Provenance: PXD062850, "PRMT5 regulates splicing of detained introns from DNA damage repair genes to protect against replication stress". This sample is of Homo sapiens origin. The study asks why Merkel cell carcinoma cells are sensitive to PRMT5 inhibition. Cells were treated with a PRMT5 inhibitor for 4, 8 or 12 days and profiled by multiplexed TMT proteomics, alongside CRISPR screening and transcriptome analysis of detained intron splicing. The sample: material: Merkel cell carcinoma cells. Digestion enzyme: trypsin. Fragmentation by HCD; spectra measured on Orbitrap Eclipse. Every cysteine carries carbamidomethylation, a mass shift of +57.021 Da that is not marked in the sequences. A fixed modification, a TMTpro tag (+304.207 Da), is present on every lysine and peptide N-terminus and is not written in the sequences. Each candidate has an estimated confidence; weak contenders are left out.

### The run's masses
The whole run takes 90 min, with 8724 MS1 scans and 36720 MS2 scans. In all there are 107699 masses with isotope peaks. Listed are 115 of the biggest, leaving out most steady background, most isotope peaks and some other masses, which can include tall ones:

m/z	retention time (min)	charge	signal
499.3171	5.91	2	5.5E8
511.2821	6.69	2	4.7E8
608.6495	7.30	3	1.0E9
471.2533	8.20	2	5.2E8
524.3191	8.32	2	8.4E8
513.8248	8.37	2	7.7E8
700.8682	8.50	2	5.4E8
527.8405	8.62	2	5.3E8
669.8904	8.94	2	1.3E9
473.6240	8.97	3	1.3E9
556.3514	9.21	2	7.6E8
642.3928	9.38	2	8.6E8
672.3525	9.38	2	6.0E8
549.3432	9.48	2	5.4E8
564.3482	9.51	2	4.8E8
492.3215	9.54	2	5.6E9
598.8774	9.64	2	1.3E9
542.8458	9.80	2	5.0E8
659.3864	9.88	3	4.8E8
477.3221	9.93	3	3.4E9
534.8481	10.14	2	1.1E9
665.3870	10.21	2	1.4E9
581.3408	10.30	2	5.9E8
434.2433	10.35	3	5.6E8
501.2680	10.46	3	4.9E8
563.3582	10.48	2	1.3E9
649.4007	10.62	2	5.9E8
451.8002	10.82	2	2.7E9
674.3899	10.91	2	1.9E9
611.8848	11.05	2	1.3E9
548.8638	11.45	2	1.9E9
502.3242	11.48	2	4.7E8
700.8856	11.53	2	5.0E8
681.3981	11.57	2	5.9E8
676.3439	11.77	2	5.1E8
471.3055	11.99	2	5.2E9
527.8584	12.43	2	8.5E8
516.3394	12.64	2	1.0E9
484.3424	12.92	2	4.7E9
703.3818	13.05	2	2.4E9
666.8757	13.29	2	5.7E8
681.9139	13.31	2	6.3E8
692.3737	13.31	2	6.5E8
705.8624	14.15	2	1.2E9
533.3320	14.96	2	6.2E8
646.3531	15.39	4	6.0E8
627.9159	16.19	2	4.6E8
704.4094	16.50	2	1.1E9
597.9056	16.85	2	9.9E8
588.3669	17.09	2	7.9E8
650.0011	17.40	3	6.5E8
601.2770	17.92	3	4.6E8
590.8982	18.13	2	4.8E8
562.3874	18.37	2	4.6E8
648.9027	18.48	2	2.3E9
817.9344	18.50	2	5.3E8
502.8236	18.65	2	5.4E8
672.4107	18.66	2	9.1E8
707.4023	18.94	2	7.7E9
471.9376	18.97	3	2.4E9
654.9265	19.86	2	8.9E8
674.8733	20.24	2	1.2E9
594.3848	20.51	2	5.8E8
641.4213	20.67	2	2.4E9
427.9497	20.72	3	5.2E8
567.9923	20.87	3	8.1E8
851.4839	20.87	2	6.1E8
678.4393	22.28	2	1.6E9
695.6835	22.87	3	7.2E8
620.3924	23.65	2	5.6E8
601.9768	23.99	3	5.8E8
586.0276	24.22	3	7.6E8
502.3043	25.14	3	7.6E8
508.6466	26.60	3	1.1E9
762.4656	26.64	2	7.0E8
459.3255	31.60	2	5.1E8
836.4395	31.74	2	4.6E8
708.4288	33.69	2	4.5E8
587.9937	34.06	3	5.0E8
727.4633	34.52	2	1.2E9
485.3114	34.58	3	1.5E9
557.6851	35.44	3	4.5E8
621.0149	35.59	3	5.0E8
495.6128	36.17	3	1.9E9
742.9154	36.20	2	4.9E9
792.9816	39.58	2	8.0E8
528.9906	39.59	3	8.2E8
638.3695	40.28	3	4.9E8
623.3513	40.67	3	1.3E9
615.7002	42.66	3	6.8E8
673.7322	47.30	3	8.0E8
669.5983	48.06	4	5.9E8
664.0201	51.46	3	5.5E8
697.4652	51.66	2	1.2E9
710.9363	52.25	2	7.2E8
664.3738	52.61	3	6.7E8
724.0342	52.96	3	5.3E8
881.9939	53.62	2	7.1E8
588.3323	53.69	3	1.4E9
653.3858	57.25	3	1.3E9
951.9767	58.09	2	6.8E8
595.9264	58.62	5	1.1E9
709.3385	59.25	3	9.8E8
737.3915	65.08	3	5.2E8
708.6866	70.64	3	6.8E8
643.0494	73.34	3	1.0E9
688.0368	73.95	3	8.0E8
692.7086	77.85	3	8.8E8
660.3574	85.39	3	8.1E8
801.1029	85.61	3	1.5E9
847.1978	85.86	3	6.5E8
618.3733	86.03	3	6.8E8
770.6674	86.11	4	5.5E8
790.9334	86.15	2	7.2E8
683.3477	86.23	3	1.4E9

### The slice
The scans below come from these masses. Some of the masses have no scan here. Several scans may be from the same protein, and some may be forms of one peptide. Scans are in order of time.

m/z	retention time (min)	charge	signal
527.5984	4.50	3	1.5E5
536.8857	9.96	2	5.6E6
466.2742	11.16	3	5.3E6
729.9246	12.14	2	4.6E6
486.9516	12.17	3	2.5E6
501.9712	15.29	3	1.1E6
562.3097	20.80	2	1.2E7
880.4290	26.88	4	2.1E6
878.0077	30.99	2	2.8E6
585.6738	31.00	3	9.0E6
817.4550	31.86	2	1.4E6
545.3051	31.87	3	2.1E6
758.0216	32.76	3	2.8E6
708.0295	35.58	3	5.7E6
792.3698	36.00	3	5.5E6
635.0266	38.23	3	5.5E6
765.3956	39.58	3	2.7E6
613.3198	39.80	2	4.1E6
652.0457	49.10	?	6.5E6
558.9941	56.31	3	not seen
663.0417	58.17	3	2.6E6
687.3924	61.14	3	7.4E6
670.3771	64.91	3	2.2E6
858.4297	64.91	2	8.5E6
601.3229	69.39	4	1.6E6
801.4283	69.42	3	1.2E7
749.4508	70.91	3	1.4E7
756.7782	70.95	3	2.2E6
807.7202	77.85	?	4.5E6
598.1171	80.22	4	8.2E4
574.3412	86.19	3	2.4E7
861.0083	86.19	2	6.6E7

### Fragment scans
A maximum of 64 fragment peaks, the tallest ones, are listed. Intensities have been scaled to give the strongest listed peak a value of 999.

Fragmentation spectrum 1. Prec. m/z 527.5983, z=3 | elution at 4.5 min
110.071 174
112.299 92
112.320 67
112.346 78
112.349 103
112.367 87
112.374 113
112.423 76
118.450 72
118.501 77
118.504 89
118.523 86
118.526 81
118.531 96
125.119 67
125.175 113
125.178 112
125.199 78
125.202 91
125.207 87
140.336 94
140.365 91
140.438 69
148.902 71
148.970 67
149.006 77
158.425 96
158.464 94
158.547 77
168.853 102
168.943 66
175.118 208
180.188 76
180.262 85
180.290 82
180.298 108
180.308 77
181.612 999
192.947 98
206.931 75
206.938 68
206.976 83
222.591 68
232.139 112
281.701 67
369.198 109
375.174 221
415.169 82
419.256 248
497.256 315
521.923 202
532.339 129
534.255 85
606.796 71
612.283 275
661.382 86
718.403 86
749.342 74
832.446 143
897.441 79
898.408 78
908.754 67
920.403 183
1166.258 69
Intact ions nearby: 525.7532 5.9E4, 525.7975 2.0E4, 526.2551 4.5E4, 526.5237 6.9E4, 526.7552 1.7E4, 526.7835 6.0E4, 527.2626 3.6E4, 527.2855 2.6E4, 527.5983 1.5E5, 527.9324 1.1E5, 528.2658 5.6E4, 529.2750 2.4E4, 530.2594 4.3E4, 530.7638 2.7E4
Best candidate: NLEGNHDQHGR (near certain)
Fragment ions: y1 = 175.118, y2 = 232.139, y3 = 369.198, y4 = 497.256, y5 = 612.283, y6 = 749.342, y6 2+ = 375.174, y8 = 920.403, b1 = 419.256, b2 = 532.339, b3 = 661.382, b4 = 718.403, b5 = 832.446, b8 2+ = 606.796, b7-NH3 2+ = 534.255, precursor-NH3 3+ = 521.923, H immonium = 110.071

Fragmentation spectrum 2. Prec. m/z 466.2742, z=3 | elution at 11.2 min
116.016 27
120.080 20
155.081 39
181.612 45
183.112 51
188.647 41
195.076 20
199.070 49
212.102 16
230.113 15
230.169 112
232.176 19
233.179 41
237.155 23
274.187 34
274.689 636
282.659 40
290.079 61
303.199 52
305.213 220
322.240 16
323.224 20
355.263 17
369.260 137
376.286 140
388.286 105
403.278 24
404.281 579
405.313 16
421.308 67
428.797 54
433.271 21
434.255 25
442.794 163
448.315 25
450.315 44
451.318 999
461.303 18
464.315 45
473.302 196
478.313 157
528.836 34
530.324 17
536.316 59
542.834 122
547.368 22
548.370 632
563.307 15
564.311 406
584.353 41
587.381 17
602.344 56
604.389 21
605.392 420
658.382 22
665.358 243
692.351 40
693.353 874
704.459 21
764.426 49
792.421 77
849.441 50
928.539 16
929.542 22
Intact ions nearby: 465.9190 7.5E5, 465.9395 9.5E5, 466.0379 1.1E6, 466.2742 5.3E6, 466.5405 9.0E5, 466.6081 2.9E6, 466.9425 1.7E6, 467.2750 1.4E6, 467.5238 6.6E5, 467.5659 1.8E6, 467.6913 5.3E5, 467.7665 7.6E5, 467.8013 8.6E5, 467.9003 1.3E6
Best candidate: VCEVGPK (near certain)
Fragment ions: y1 = 451.318, y2 = 548.370, y2 2+ = 274.689, y3 = 605.392, y3 2+ = 303.199, y4 = 704.459, b1 = 404.281, b2 = 564.311, b3 = 693.353, b4 = 792.421, b5 = 849.441, y3-H2O = 587.381, a1 = 376.286, a2 = 536.316, a3 = 665.358, a4 = 764.426, int. GP = 155.081, int. CE = 290.079, intact tag = 305.213

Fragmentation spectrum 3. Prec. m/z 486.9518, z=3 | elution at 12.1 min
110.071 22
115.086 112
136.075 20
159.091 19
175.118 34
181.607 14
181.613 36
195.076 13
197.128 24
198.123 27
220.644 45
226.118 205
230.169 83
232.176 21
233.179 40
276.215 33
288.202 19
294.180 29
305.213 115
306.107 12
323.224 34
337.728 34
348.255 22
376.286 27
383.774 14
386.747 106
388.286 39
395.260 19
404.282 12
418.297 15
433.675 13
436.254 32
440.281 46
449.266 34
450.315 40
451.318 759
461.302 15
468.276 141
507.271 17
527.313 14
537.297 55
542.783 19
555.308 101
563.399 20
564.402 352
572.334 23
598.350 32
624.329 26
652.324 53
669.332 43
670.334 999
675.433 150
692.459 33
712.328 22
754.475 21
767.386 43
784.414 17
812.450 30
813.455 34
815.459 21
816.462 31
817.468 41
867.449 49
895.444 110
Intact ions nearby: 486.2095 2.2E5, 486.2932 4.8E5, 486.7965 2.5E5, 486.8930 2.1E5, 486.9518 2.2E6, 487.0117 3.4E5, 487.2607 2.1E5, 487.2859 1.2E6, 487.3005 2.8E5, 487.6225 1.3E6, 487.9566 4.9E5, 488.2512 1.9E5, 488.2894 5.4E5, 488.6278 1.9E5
Best candidate: YSDPQIK (near certain)
Fragment ions: y1 = 451.318, y2 = 564.402, y3 = 692.459, y4 2+ = 395.260, b1 = 468.276, b2 = 555.308, b3 = 670.334, b4 = 767.386, b5 = 895.444, y3-NH3 = 675.433, y4-NH3 2+ = 386.747, b2-H2O = 537.297, b3-H2O = 652.324, a1 = 440.281, a2 = 527.313, a5 = 867.449, int. PQ-CO = 198.123, int. PQ = 226.118, Y immonium = 136.075, intact tag = 305.213

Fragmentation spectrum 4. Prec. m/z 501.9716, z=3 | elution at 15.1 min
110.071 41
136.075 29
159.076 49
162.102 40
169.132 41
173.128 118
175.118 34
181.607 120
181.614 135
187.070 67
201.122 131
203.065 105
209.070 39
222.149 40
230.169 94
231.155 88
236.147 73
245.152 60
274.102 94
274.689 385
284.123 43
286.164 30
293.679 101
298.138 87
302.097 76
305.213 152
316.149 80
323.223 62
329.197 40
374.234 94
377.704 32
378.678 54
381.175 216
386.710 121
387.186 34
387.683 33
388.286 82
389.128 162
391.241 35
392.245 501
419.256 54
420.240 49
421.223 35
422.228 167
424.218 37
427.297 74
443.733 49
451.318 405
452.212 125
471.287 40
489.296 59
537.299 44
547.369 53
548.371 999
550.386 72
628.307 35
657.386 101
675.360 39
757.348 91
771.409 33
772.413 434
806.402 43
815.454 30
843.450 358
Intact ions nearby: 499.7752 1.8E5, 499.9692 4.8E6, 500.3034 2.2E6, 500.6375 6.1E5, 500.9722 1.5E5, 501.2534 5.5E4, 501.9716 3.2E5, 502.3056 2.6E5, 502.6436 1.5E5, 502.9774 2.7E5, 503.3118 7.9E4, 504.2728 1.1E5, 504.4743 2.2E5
Best candidate: SPPADAIPK (near certain)
Fragment ions: y1 = 451.318, y2 = 548.371, y2 2+ = 274.689, b1 = 392.245, b2 = 489.296, b4 = 657.386, b5 = 772.413, b6 = 843.450, b2-H2O = 471.287, a6 = 815.454, int. AD-CO = 159.076, int. AD = 187.070, int. PAD = 284.123, int. PPAD = 381.175, int. PPADA = 452.212, intact tag = 305.213

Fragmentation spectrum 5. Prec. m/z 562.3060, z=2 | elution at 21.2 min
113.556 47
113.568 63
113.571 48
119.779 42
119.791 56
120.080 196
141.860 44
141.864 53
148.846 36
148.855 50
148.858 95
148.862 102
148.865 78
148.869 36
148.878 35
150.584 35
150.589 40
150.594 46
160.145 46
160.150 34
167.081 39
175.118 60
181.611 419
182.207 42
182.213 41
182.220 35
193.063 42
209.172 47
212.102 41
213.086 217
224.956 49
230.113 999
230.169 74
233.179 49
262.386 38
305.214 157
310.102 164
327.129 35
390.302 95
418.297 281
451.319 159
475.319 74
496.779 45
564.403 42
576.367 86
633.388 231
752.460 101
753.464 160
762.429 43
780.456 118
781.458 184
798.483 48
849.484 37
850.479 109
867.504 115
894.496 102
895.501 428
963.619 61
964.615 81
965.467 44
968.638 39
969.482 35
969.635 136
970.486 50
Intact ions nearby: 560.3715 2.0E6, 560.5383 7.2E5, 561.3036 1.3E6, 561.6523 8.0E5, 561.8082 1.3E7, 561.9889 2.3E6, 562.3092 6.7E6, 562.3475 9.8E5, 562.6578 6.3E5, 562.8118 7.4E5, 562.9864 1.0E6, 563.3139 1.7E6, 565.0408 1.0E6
Best candidate: LGTGFNPN (near certain)
Fragment ions: y2 = 230.113, b1 = 418.297, b2 = 475.319, b3 = 576.367, b4 = 633.388, b5 = 780.456, b6 = 894.496, y2-H2O = 212.102, y2-NH3 = 213.086, y3-NH3 = 327.129, a1 = 390.302, a5 = 752.460, F immonium = 120.080, intact tag = 305.214

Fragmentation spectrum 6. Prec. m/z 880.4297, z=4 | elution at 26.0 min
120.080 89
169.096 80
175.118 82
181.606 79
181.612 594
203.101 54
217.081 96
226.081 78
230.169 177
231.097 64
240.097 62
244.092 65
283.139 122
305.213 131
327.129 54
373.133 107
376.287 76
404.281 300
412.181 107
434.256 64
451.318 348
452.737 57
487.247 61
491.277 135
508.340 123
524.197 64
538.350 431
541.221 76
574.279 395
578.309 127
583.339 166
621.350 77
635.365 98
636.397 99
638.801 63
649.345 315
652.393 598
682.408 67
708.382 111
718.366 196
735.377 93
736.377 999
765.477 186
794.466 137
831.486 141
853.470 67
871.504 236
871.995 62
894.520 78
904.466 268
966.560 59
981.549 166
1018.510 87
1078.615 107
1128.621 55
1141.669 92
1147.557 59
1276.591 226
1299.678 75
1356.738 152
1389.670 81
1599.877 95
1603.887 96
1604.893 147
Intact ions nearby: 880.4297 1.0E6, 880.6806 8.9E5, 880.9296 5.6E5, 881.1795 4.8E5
Best candidate: GESASPANEEITEEQNGTANGFSEINSK (near certain)
Fragment ions: y1 = 451.318, y2 = 538.350, y3 = 652.393, y4 = 765.477, y5 = 894.520, y6 = 981.549, y7 = 1128.621, y9 = 1299.678, b2 = 491.277, b3 = 578.309, b4 = 649.345, b5 = 736.377, b7 = 904.466, b8 = 1018.510, b9 = 1147.557, b10 = 1276.591, b11 = 1389.670, y3-NH3 = 635.365, b5-H2O = 718.366, a4 = 621.350, a5 = 708.382, int. PA = 169.096, int. TE-CO = 203.101, int. ES = 217.081, int. NE-H2O = 226.081, int. TE = 231.097, int. NE = 244.092, int. PAN = 283.139, int. NEE = 373.133, int. PANE = 412.181, int. PANEE = 541.221, F immonium = 120.080, intact tag = 305.213

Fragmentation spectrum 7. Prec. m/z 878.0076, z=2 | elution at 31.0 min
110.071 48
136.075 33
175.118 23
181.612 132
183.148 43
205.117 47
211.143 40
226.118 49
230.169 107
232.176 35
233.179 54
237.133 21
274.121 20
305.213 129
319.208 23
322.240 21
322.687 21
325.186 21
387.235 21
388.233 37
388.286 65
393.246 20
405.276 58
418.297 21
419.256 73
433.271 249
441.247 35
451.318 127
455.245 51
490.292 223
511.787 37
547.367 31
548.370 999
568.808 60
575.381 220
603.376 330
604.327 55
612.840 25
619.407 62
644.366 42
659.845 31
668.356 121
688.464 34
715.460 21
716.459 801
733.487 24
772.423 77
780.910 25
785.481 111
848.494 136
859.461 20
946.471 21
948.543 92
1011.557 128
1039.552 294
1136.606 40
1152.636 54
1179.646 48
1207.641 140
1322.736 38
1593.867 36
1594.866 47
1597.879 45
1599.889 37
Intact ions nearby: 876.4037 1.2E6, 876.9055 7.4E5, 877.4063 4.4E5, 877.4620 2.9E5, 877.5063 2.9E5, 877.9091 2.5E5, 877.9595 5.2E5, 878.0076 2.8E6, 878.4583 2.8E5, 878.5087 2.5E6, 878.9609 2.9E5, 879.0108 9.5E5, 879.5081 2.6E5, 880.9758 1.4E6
Best candidate: QGILCYPAPK (near certain)
Fragment ions: y1 = 451.318, y2 = 548.370, y3 = 619.407, y7 = 1152.636, y9 = 1322.736, b1 = 433.271, b2 = 490.292, b3 = 603.376, b4 = 716.459, b6 = 1039.552, b7 = 1136.606, b8 = 1207.641, b5-NH3 = 859.461, a1 = 405.276, a3 = 575.381, a4 = 688.464, a6 = 1011.557, a8 = 1179.646, int. LC = 274.121, Y immonium = 136.075, intact tag = 305.213

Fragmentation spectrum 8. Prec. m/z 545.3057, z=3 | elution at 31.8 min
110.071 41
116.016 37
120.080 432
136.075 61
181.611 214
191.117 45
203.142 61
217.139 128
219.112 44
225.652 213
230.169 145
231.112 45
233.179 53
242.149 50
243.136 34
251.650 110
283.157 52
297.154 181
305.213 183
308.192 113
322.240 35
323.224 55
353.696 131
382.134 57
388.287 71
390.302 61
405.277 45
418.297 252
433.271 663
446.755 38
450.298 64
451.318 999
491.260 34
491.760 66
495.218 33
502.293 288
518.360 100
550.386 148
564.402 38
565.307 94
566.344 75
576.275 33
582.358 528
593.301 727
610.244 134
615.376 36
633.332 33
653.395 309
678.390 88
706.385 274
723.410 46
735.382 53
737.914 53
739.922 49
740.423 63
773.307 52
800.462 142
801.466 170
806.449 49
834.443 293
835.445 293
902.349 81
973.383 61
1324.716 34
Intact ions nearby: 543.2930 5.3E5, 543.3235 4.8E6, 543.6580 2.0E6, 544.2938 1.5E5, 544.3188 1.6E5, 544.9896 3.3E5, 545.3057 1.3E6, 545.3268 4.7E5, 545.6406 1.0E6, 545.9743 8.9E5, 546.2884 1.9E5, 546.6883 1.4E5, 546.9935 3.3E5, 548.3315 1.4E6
Best candidate: QCLQFAMK (near certain)
Fragment ions: y1 = 451.318, y2 = 582.358, y3 = 653.395, y4 = 800.462, b1 = 433.271, b2 = 593.301, b3 = 706.385, b4 = 834.443, b2-NH3 = 576.275, a1 = 405.277, a2 = 565.307, a3 = 678.390, a4 = 806.449, int. FA-CO = 191.117, int. FA = 219.112, int. LQ = 242.149, F immonium = 120.080, intact tag = 305.213, b4 M+1 = 835.445

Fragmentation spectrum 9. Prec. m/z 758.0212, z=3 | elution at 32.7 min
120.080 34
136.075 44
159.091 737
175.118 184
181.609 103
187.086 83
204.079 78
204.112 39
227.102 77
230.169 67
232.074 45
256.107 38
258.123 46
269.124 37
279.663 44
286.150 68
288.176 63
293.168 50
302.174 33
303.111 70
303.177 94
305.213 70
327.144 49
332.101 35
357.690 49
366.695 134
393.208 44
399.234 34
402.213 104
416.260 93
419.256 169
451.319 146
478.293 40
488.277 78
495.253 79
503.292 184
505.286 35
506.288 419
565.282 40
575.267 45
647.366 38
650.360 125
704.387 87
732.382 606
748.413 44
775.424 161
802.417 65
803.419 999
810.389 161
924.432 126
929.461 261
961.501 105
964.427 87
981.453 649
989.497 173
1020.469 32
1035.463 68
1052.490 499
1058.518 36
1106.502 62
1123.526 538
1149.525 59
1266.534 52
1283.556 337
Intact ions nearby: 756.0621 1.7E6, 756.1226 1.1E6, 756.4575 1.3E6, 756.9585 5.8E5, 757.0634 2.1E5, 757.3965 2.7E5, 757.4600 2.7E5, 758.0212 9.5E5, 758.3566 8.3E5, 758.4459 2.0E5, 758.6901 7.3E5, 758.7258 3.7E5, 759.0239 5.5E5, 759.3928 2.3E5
Best candidate: NSPEAWCAAGNCFSLQR (near certain)
Fragment ions: y1 = 175.118, y2 = 303.177, y3 = 416.260, y4 = 503.292, y5 = 650.360, y6 = 810.389, y7 = 924.432, y8 = 981.453, y9 = 1052.490, y10 = 1123.526, y11 = 1283.556, b1 = 419.256, b2 = 506.288, b4 = 732.382, b5 = 803.419, b6 = 989.497, b7 = 1149.525, y2-NH3 = 286.150, y3-NH3 = 399.234, y8-NH3 = 964.427, y9-NH3 = 1035.463, y10-NH3 = 1106.502, y11-NH3 = 1266.534, b2-H2O = 488.277, a2 = 478.293, a4 = 704.387, a5 = 775.424, a6 = 961.501, int. CA-CO = 204.079, int. PE = 227.102, int. CA = 232.074, int. AW = 258.123, int. CAA = 303.111, int. GNC = 332.101, F immonium = 120.080, W immonium = 159.091, intact tag = 305.213

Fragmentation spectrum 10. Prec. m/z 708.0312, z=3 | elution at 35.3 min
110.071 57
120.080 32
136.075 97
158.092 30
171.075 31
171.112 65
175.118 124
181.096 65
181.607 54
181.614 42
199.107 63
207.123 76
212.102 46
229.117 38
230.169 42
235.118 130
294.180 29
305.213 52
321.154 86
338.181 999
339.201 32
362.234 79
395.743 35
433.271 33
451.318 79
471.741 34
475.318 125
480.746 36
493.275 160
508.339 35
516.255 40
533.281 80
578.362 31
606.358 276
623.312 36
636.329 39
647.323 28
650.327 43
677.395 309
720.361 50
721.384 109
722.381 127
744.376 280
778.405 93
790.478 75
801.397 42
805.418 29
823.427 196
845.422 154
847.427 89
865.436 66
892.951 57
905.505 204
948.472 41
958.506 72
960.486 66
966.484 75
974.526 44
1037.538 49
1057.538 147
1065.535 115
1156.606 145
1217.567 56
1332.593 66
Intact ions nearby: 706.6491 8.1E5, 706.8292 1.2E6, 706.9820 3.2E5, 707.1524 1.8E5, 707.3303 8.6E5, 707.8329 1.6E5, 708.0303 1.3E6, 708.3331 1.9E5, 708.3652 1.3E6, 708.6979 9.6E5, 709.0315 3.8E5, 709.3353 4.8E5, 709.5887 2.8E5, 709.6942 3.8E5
Best candidate: GLMAIDCPHTGIVDYR (near certain)
Fragment ions: y1 = 175.118, y2 = 338.181, y6 = 722.381, y7 = 823.427, y8 = 960.486, y8 2+ = 480.746, y9 = 1057.538, y10 = 1217.567, y11 = 1332.593, b1 = 362.234, b2 = 475.318, b3 = 606.358, b4 = 677.395, b5 = 790.478, b6 = 905.505, b7 = 1065.535, b9 2+ = 650.327, b14 2+ = 892.951, y1-NH3 = 158.092, y2-NH3 = 321.154, y7-H2O = 805.418, y8-H2O 2+ = 471.741, b11-H2O 2+ = 720.361, a3 = 578.362, a7 = 1037.538, int. GI = 171.112, int. PH-CO = 207.123, int. ID = 229.117, int. PH = 235.118, H immonium = 110.071, Y immonium = 136.075, intact tag = 305.213

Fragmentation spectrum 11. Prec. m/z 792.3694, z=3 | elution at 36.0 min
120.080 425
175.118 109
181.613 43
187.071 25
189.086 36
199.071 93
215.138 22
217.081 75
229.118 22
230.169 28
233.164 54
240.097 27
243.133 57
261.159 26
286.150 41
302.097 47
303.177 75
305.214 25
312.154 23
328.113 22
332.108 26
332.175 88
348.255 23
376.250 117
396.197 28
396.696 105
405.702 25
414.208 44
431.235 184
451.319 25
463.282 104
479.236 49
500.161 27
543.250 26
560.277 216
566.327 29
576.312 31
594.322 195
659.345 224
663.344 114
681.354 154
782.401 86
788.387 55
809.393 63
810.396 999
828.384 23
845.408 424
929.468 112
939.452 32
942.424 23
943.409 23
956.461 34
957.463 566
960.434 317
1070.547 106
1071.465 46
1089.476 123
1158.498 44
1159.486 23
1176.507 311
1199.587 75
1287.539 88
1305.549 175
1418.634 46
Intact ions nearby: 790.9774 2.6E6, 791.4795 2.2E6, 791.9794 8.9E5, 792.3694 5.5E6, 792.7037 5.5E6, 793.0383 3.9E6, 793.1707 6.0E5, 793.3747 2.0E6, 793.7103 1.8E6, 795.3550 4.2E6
Best candidate: ASMSEFLESEDGEVEQQR (near certain)
Fragment ions: y1 = 175.118, y2 = 303.177, y3 = 431.235, y4 = 560.277, y5 = 659.345, y6 = 788.387, y7 = 845.408, y8 = 960.434, y9 = 1089.476, y10 = 1176.507, y11 = 1305.549, y12 = 1418.634, b1 = 376.250, b2 = 463.282, b3 = 594.322, b4 = 681.354, b5 = 810.396, b6 = 957.463, b7 = 1070.547, b8 = 1199.587, y2-NH3 = 286.150, y3-NH3 = 414.208, y4-NH3 = 543.250, y7-NH3 = 828.384, y8-H2O = 942.424, y8-NH3 = 943.409, y9-H2O = 1071.465, y10-H2O = 1158.498, y10-NH3 = 1159.486, y11-H2O = 1287.539, b3-H2O = 576.312, b4-H2O = 663.344, b6-H2O = 939.452, a1 = 348.255, a3 = 566.327, a5 = 782.401, a6 = 929.468, int. GE = 187.071, int. SE-CO = 189.086, int. SE-H2O = 199.071, int. LE-CO = 215.138, int. SE = 217.081, int. EV = 229.118, int. FL-CO = 233.164, int. LE = 243.133, int. FL = 261.159, int. EDG = 302.097, int. SED = 332.108, F immonium = 120.080, intact tag = 305.214

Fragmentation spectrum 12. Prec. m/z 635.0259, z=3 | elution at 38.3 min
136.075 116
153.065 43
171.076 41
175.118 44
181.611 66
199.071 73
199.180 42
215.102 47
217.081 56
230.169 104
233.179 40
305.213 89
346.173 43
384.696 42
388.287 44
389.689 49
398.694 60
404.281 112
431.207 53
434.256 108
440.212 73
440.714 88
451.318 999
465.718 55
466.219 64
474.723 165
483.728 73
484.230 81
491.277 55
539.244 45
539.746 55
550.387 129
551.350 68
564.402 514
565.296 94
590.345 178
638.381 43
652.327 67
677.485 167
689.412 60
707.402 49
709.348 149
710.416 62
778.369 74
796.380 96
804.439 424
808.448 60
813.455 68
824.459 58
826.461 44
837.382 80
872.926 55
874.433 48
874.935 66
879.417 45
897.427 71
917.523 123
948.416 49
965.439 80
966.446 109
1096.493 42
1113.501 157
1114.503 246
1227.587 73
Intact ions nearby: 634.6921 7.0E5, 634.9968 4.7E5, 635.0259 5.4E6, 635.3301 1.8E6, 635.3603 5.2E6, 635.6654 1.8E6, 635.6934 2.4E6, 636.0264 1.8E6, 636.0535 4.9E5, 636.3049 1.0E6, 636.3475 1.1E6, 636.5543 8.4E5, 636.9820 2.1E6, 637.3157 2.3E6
Best candidate: EMSGSTSELLIK (near certain)
Fragment ions: y1 = 451.318, y2 = 564.402, y3 = 677.485, b1 = 434.256, b2 = 565.296, b3 = 652.327, b4 = 709.348, b5 = 796.380, b6 = 897.427, b8 = 1113.501, b5-H2O = 778.369, b6-H2O = 879.417, b7-H2O = 966.446, intact tag = 305.213

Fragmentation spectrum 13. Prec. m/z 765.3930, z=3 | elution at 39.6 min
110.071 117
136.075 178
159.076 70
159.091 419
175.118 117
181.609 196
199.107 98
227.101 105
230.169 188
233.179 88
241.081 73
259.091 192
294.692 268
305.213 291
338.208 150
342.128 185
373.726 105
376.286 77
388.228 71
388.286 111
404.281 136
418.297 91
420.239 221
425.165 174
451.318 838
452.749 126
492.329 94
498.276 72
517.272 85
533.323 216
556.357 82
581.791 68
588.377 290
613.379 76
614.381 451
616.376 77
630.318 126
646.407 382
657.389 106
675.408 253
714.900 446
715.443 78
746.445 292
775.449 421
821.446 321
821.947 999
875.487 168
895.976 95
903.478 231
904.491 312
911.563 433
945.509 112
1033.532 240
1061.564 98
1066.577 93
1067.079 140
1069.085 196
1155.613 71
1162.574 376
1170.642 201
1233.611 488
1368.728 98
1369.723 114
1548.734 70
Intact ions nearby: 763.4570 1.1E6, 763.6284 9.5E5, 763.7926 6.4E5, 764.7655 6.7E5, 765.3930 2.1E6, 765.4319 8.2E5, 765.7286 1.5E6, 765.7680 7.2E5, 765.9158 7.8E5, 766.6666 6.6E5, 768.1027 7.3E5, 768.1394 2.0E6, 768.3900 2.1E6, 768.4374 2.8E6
Best candidate: DLLEEEEAWEASHK (near certain)
Fragment ions: y1 = 451.318, y2 = 588.377, y2 2+ = 294.692, y3 = 675.408, y3 2+ = 338.208, y4 = 746.445, y4 2+ = 373.726, y5 = 875.487, y6 = 1061.564, b1 = 420.239, b2 = 533.323, b3 = 646.407, b4 = 775.449, b5 = 904.491, b6 = 1033.532, b7 = 1162.574, b8 = 1233.611, b10 = 1548.734, int. AS = 159.076, int. EE-H2O = 241.081, int. EE = 259.091, H immonium = 110.071, W immonium = 159.091, intact tag = 305.213

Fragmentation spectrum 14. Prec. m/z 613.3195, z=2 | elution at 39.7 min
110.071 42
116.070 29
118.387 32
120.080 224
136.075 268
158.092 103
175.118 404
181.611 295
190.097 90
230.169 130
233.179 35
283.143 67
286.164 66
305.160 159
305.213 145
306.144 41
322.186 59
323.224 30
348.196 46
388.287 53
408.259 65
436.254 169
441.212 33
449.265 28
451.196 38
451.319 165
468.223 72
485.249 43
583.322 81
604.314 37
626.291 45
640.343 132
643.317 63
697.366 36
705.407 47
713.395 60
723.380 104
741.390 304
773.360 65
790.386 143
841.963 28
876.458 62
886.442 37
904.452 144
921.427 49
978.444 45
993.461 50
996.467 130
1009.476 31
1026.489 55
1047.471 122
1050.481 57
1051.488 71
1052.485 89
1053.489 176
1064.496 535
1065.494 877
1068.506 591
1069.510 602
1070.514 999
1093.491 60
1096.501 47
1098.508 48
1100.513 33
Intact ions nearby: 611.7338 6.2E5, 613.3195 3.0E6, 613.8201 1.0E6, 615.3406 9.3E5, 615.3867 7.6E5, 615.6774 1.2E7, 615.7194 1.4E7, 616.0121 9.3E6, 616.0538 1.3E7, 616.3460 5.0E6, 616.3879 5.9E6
Best candidate: MFGTYFR (near certain)
Fragment ions: y1 = 175.118, y2 = 322.186, y3 = 485.249, y5 = 643.317, y6 = 790.386, b1 = 436.254, b2 = 583.322, b3 = 640.343, b4 = 741.390, b5 = 904.452, y1-NH3 = 158.092, y2-NH3 = 305.160, y3-NH3 = 468.223, y5-NH3 = 626.291, y6-NH3 = 773.360, b4-H2O = 723.380, b5-H2O = 886.442, a1 = 408.259, a4 = 713.395, a5 = 876.458, precursor-H2O 2+ = 604.314, int. FGT = 306.144, F immonium = 120.080, Y immonium = 136.075, intact tag = 305.213

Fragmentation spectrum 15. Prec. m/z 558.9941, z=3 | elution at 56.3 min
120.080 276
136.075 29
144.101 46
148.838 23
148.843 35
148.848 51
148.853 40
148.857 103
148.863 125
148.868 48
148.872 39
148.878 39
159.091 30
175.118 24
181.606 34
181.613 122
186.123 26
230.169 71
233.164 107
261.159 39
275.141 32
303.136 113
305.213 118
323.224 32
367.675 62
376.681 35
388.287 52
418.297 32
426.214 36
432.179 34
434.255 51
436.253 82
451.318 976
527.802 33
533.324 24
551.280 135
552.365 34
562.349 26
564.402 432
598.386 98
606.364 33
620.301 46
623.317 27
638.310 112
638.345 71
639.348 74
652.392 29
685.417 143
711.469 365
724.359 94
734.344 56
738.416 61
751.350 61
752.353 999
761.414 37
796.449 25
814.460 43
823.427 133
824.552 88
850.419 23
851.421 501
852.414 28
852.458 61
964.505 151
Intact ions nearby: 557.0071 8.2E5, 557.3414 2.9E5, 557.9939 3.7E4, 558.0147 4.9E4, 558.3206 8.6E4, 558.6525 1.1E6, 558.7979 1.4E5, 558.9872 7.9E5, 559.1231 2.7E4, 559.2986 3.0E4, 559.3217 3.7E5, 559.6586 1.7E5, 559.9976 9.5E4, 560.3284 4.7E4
Best candidate: MDSNVLFLK (near certain)
Fragment ions: y1 = 451.318, y2 = 564.402, y3 = 711.469, y4 = 824.552, b1 = 436.253, b2 = 551.280, b3 = 638.310, b4 = 752.353, b5 = 851.421, b6 = 964.505, b3-H2O = 620.301, b4-H2O = 734.344, a4 = 724.359, a5 = 823.427, int. LF-CO = 233.164, int. LF = 261.159, F immonium = 120.080, intact tag = 305.213

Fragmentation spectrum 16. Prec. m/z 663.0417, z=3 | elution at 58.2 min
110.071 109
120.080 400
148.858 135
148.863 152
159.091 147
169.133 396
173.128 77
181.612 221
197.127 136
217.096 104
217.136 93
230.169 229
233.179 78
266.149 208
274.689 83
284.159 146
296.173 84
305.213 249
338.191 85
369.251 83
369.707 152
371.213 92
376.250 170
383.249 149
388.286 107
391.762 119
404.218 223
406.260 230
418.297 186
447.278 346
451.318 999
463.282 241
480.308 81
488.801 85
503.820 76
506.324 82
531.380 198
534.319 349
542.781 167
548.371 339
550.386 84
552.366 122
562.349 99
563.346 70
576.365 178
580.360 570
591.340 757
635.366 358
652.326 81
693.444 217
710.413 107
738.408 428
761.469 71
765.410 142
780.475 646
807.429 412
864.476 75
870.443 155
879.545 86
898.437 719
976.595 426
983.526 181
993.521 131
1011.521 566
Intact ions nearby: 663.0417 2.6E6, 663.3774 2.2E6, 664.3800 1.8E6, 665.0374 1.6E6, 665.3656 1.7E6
Best candidate: TGQFCLPVSLEK (near certain)
Fragment ions: y1 = 451.318, y2 = 580.360, y3 = 693.444, y4 = 780.475, y5 = 879.545, y6 = 976.595, y6 2+ = 488.801, b1 = 406.260, b2 = 463.282, b3 = 591.340, b4 = 738.408, b5 = 898.437, b6 = 1011.521, y2-H2O = 562.349, a3 = 563.346, a4 = 710.413, a5 = 870.443, a6 = 983.526, int. PV-CO = 169.133, int. PV = 197.127, int. PVS-H2O = 266.149, int. PVS = 284.159, F immonium = 120.080, intact tag = 305.213

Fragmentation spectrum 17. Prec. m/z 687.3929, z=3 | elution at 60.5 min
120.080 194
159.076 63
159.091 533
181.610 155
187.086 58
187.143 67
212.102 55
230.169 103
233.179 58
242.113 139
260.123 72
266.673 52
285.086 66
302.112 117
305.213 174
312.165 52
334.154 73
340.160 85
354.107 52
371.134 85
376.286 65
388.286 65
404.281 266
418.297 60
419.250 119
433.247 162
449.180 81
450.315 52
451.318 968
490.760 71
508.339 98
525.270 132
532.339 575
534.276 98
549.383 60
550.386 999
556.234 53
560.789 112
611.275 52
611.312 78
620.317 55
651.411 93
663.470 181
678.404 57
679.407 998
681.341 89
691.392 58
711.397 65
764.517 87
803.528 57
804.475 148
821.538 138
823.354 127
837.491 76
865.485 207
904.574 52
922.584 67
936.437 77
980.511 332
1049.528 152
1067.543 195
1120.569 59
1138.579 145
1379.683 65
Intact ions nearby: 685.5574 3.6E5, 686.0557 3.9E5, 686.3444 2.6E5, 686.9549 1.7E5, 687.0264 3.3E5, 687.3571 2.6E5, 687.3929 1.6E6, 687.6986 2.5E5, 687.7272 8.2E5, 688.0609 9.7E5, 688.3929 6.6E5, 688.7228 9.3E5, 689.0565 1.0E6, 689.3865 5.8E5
Best candidate: VQFWDSATGTLVK (near certain)
Fragment ions: y1 = 451.318, y2 = 550.386, y3 = 663.470, y4 = 764.517, y5 = 821.538, y6 = 922.584, b1 = 404.281, b2 = 532.339, b3 = 679.407, b4 = 865.485, b5 = 980.511, b6 = 1067.543, b7 = 1138.579, y5-H2O = 803.528, y6-H2O = 904.574, b6-H2O = 1049.528, b7-H2O = 1120.569, b10-H2O = 1379.683, a1 = 376.286, a3 = 651.411, a4 = 837.491, int. SA = 159.076, int. SAT-H2O = 242.113, int. SAT = 260.123, int. WD = 302.112, int. FW = 334.154, int. FWD = 449.180, F immonium = 120.080, W immonium = 159.091, intact tag = 305.213

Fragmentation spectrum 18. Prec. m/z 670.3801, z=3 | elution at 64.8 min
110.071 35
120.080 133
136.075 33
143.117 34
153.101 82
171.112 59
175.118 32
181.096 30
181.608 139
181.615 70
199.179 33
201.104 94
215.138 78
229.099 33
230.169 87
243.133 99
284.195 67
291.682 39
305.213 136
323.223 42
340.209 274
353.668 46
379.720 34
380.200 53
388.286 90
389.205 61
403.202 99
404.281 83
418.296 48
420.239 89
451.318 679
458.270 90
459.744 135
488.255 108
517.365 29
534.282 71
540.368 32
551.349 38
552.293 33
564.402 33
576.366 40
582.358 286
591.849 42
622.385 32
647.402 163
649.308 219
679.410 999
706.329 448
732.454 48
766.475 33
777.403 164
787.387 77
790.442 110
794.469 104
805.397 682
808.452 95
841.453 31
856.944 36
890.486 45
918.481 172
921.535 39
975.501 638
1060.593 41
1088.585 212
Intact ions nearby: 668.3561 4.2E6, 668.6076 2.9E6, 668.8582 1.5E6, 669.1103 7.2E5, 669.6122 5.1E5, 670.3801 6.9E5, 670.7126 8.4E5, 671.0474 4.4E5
Best candidate: DNN[+0.9840]GVIGLLEPMK (near certain)
Fragment ions: y1 = 451.318, y2 = 582.358, y2 2+ = 291.682, y3 = 679.410, y3 2+ = 340.209, y4 = 808.452, y5 = 921.535, b1 = 420.239, b2 = 534.282, b3 = 649.308, b4 = 706.329, b5 = 805.397, b6 = 918.481, b7 = 975.501, b8 = 1088.585, y4-H2O = 790.442, b5-H2O = 787.387, a5 = 777.403, a6 = 890.486, a8 = 1060.593, int. IG-CO = 143.117, int. IG = 171.112, int. PM-CO = 201.104, int. LE-CO = 215.138, int. PM = 229.099, int. LE = 243.133, int. IGL = 284.195, intact tag = 305.213

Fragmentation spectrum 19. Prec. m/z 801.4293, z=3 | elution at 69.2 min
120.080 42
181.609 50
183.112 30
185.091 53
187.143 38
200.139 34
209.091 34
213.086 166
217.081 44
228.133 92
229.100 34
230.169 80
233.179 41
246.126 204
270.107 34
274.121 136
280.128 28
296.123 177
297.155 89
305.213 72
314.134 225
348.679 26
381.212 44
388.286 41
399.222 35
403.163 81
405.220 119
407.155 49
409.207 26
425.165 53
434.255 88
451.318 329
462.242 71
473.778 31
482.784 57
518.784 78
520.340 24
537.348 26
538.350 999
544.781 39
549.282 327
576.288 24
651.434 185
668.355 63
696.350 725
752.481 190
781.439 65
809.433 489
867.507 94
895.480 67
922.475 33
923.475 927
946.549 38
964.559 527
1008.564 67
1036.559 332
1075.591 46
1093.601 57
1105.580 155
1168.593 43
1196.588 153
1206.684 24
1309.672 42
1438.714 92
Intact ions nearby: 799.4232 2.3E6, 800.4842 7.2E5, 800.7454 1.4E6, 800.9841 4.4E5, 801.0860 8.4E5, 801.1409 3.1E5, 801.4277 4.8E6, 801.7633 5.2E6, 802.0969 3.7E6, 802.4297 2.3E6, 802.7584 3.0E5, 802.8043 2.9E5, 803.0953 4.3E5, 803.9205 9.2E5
Best candidate: EDFLNICIEPDTISK (near certain)
Fragment ions: y1 = 451.318, y2 = 538.350, y3 = 651.434, y4 = 752.481, y5 = 867.507, y6 = 964.559, y6 2+ = 482.784, y7 = 1093.601, y8 = 1206.684, b1 = 434.255, b2 = 549.282, b3 = 696.350, b4 = 809.433, b5 = 923.475, b6 = 1036.559, b7 = 1196.588, b8 = 1309.672, b9 = 1438.714, y2-H2O = 520.340, y6-H2O = 946.549, y6-H2O 2+ = 473.778, y7-H2O = 1075.591, a3 = 668.355, a4 = 781.439, a5 = 895.480, a6 = 1008.564, a7 = 1168.593, int. PD-CO = 185.091, int. LN-CO = 200.139, int. PD = 213.086, int. DT = 217.081, int. LN = 228.133, int. IC-CO = 246.126, int. IC = 274.121, int. PDT-H2O = 296.123, int. PDT = 314.134, int. CIE = 403.163, F immonium = 120.080, intact tag = 305.213

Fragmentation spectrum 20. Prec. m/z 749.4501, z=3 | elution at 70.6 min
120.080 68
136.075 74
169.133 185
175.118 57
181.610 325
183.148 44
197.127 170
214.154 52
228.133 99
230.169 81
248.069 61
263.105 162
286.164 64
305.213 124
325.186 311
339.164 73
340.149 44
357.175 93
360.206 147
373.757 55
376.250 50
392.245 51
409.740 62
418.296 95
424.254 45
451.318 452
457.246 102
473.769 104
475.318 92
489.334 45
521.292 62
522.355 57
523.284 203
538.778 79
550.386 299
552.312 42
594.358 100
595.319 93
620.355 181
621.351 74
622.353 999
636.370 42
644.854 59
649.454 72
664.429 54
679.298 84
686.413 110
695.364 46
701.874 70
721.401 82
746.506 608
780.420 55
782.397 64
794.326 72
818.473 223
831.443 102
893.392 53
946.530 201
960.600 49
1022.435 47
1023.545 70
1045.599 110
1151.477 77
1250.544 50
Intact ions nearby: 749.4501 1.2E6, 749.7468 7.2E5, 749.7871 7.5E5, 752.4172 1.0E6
Best candidate: SMVPVQVQLDVPVVK (near certain)
Fragment ions: y1 = 451.318, y2 = 550.386, y3 = 649.454, y4 = 746.506, y4 2+ = 373.757, y6 = 960.600, b1 = 392.245, b2 = 523.284, b3 = 622.353, b5 = 818.473, b6 = 946.530, b7 = 1045.599, a3 = 594.358, int. VP-CO = 169.133, int. VP = 197.127, int. VQ = 228.133, int. PVQ = 325.186, int. QLD = 357.175, int. VPVQ = 424.254, int. PVQVQ = 552.312, intact tag = 305.213

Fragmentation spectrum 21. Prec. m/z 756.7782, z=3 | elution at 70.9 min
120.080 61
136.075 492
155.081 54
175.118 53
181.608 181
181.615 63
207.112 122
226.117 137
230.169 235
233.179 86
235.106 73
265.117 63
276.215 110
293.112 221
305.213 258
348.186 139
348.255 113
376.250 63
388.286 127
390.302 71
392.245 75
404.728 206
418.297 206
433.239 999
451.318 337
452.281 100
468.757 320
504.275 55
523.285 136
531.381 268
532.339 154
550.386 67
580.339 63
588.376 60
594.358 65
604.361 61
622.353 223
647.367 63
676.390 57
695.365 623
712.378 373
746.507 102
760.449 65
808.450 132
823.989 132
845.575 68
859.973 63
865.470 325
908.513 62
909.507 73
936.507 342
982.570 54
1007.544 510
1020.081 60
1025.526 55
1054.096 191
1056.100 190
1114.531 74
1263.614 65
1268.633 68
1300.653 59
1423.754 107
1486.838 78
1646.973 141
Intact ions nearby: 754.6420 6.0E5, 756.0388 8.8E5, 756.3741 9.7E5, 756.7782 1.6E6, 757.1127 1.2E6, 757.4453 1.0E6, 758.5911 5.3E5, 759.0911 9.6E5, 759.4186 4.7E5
Best candidate: SMVPVQVQLDVPVVK with a sodium ion in place of a proton (+21.982 Da) (unlocalised) (toss-up)
Fragment ions: y1 = 451.318, y2 = 550.386, y4 = 746.507, y5 = 845.575, y12 = 1646.973, y12 2+ = 823.989, b1 = 392.245, b2 = 523.285, b3 = 622.353, b10 = 1423.754, a3 = 594.358, intact tag = 305.213

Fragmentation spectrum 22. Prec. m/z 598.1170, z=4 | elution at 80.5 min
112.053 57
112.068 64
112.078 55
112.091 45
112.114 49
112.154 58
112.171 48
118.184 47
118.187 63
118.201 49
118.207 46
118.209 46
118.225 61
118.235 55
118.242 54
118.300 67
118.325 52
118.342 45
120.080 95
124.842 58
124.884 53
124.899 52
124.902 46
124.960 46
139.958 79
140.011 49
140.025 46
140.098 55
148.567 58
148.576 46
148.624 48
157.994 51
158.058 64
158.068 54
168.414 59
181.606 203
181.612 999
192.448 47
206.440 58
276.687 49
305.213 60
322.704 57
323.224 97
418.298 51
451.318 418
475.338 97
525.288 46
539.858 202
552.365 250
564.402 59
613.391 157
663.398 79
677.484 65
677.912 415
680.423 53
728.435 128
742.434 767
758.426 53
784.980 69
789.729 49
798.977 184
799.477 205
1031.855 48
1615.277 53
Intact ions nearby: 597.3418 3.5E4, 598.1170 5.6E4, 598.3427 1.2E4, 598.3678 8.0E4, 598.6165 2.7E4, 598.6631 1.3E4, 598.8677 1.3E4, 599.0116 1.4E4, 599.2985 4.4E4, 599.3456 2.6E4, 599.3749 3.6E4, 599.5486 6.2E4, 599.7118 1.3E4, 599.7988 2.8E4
Best candidate: IKVEFEELLQTK (near certain)
Fragment ions: y1 = 451.318, y2 = 552.365, y2 2+ = 276.687, y3 = 680.423, b1 = 418.298, b3 2+ = 475.338, b4 2+ = 539.858, b5 2+ = 613.391, b6 2+ = 677.912, b7 2+ = 742.434, b8 2+ = 798.977, y3-NH3 = 663.398, F immonium = 120.080, intact tag = 305.213, b8 2+ M+1 = 799.477

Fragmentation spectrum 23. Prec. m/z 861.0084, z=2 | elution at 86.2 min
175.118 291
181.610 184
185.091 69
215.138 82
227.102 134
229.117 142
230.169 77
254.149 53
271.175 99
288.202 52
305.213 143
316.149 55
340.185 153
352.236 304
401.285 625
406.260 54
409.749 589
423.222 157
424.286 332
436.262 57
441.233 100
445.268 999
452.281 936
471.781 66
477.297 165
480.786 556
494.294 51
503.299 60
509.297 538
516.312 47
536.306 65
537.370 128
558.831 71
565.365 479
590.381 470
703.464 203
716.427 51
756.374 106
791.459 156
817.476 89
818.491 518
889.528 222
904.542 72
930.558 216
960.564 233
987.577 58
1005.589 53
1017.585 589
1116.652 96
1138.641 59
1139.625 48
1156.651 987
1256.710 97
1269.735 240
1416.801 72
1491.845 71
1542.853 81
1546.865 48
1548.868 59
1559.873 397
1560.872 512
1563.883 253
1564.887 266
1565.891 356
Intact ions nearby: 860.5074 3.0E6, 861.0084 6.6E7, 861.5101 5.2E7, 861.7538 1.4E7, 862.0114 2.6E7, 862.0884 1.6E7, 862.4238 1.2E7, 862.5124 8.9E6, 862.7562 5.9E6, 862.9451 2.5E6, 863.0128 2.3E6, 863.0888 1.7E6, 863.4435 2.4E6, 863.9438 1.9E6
Best candidate: FIPEITISDILR (near certain)
Fragment ions: y1 = 175.118, y2 = 288.202, y3 = 401.285, y4 = 516.312, y6 = 716.427, y7 = 817.476, y8 = 930.558, y10 = 1156.651, y11 = 1269.735, b1 = 452.281, b2 = 565.365, b4 = 791.459, b5 = 904.542, b6 = 1005.589, y2-NH3 = 271.175, y10-H2O = 1138.641, y10-NH3 = 1139.625, b6-H2O = 987.577, a1 = 424.286, a2 = 537.370, int. ISD = 316.149, int. IPE = 340.185, int. PEIT = 441.233, intact tag = 305.213

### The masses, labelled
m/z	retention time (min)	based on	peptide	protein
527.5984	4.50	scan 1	NLEGNHDQHGR	DOCK7
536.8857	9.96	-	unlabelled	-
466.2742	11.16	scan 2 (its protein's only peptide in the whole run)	VCEVGPK	FOXK1 (rests on one peptide)
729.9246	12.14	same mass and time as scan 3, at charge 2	YSDPQIK	DOCK7
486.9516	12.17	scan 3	YSDPQIK	DOCK7
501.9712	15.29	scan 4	SPPADAIPK	RCC1
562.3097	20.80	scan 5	LGTGFNPN	DOCK7
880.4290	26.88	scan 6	GESASPANEEITEEQNGTANGFSEINSK	SUZ12
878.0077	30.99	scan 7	QGILCYPAPK	MBD1
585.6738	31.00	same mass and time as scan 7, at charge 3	QGILCYPAPK	MBD1
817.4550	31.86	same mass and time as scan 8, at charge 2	QCLQFAMK	MBD1
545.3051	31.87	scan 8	QCLQFAMK	MBD1
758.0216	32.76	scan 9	NSPEAWCAAGNCFSLQR	CDC27
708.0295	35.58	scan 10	GLMAIDCPHTGIVDYR	L2HGDH
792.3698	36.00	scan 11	ASMSEFLESEDGEVEQQR	SUZ12
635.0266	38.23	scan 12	EMSGSTSELLIK	RAD18
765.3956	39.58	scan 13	DLLEEEEAWEASHK	RAD18
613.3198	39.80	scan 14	MFGTYFR	DOCK7 (or a close relative)
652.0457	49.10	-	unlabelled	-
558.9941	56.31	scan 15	MDSNVLFLK	SULT4A1
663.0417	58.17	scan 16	TGQFCLPVSLEK	DOCK7
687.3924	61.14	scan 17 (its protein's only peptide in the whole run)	VQFWDSATGTLVK	UTP4 (rests on one peptide)
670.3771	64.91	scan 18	DNN[+0.9840]GVIGLLEPMK	RCC1
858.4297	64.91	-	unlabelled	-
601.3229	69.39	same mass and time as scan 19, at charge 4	EDFLNICIEPDTISK	AGK
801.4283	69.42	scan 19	EDFLNICIEPDTISK	AGK
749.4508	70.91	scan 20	SMVPVQVQLDVPVVK	RCC1
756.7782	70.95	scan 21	SMVPVQVQLDVPVVK + a sodium ion in place of a proton (+21.982 Da) (site open) (only a guess)	RCC1, if the peptide is right
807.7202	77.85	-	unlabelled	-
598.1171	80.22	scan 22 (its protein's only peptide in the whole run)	IKVEFEELLQTK	PDZD8 (rests on one peptide)
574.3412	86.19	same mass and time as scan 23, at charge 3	FIPEITISDILR	L2HGDH
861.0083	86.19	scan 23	FIPEITISDILR	L2HGDH

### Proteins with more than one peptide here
- Scans 1, 3, 5, 14 and 16: 5 peptides of Dedicator of cytokinesis protein 7 (DOCK7, Q96N67). These scans cover residues 134-141, 682-693, 831-841, 1229-1235 and 1838-1844 of its 2140 residues. 1 of the peptides could also come from a close relative.
- Scans 4, 18 and 20: 3 peptides of Regulator of chromosome condensation (RCC1, P18754). These scans cover residues 11-19, 148-160 and 162-176 of its 421 residues. Scan 21 may belong here too.
- Scans 6 and 11: 2 peptides of Polycomb protein SUZ12 (SUZ12, Q15022). These scans cover residues 538-555 and 691-718 of its 739 residues.
- Scans 7 and 8: 2 peptides of Methyl-CpG-binding domain protein 1 (MBD1, Q9UIS9). These scans cover residues 66-75 and 376-383 of its 605 residues.
- Scans 10 and 23: 2 peptides of L-2-hydroxyglutarate dehydrogenase, mitochondrial (L2HGDH, Q9H9P8). These scans cover residues 181-196 and 388-399 of its 463 residues.
- Scans 12 and 13: 2 peptides of E3 ubiquitin-protein ligase RAD18 (RAD18, Q9NS91). These scans cover residues 140-151 and 449-462 of its 495 residues.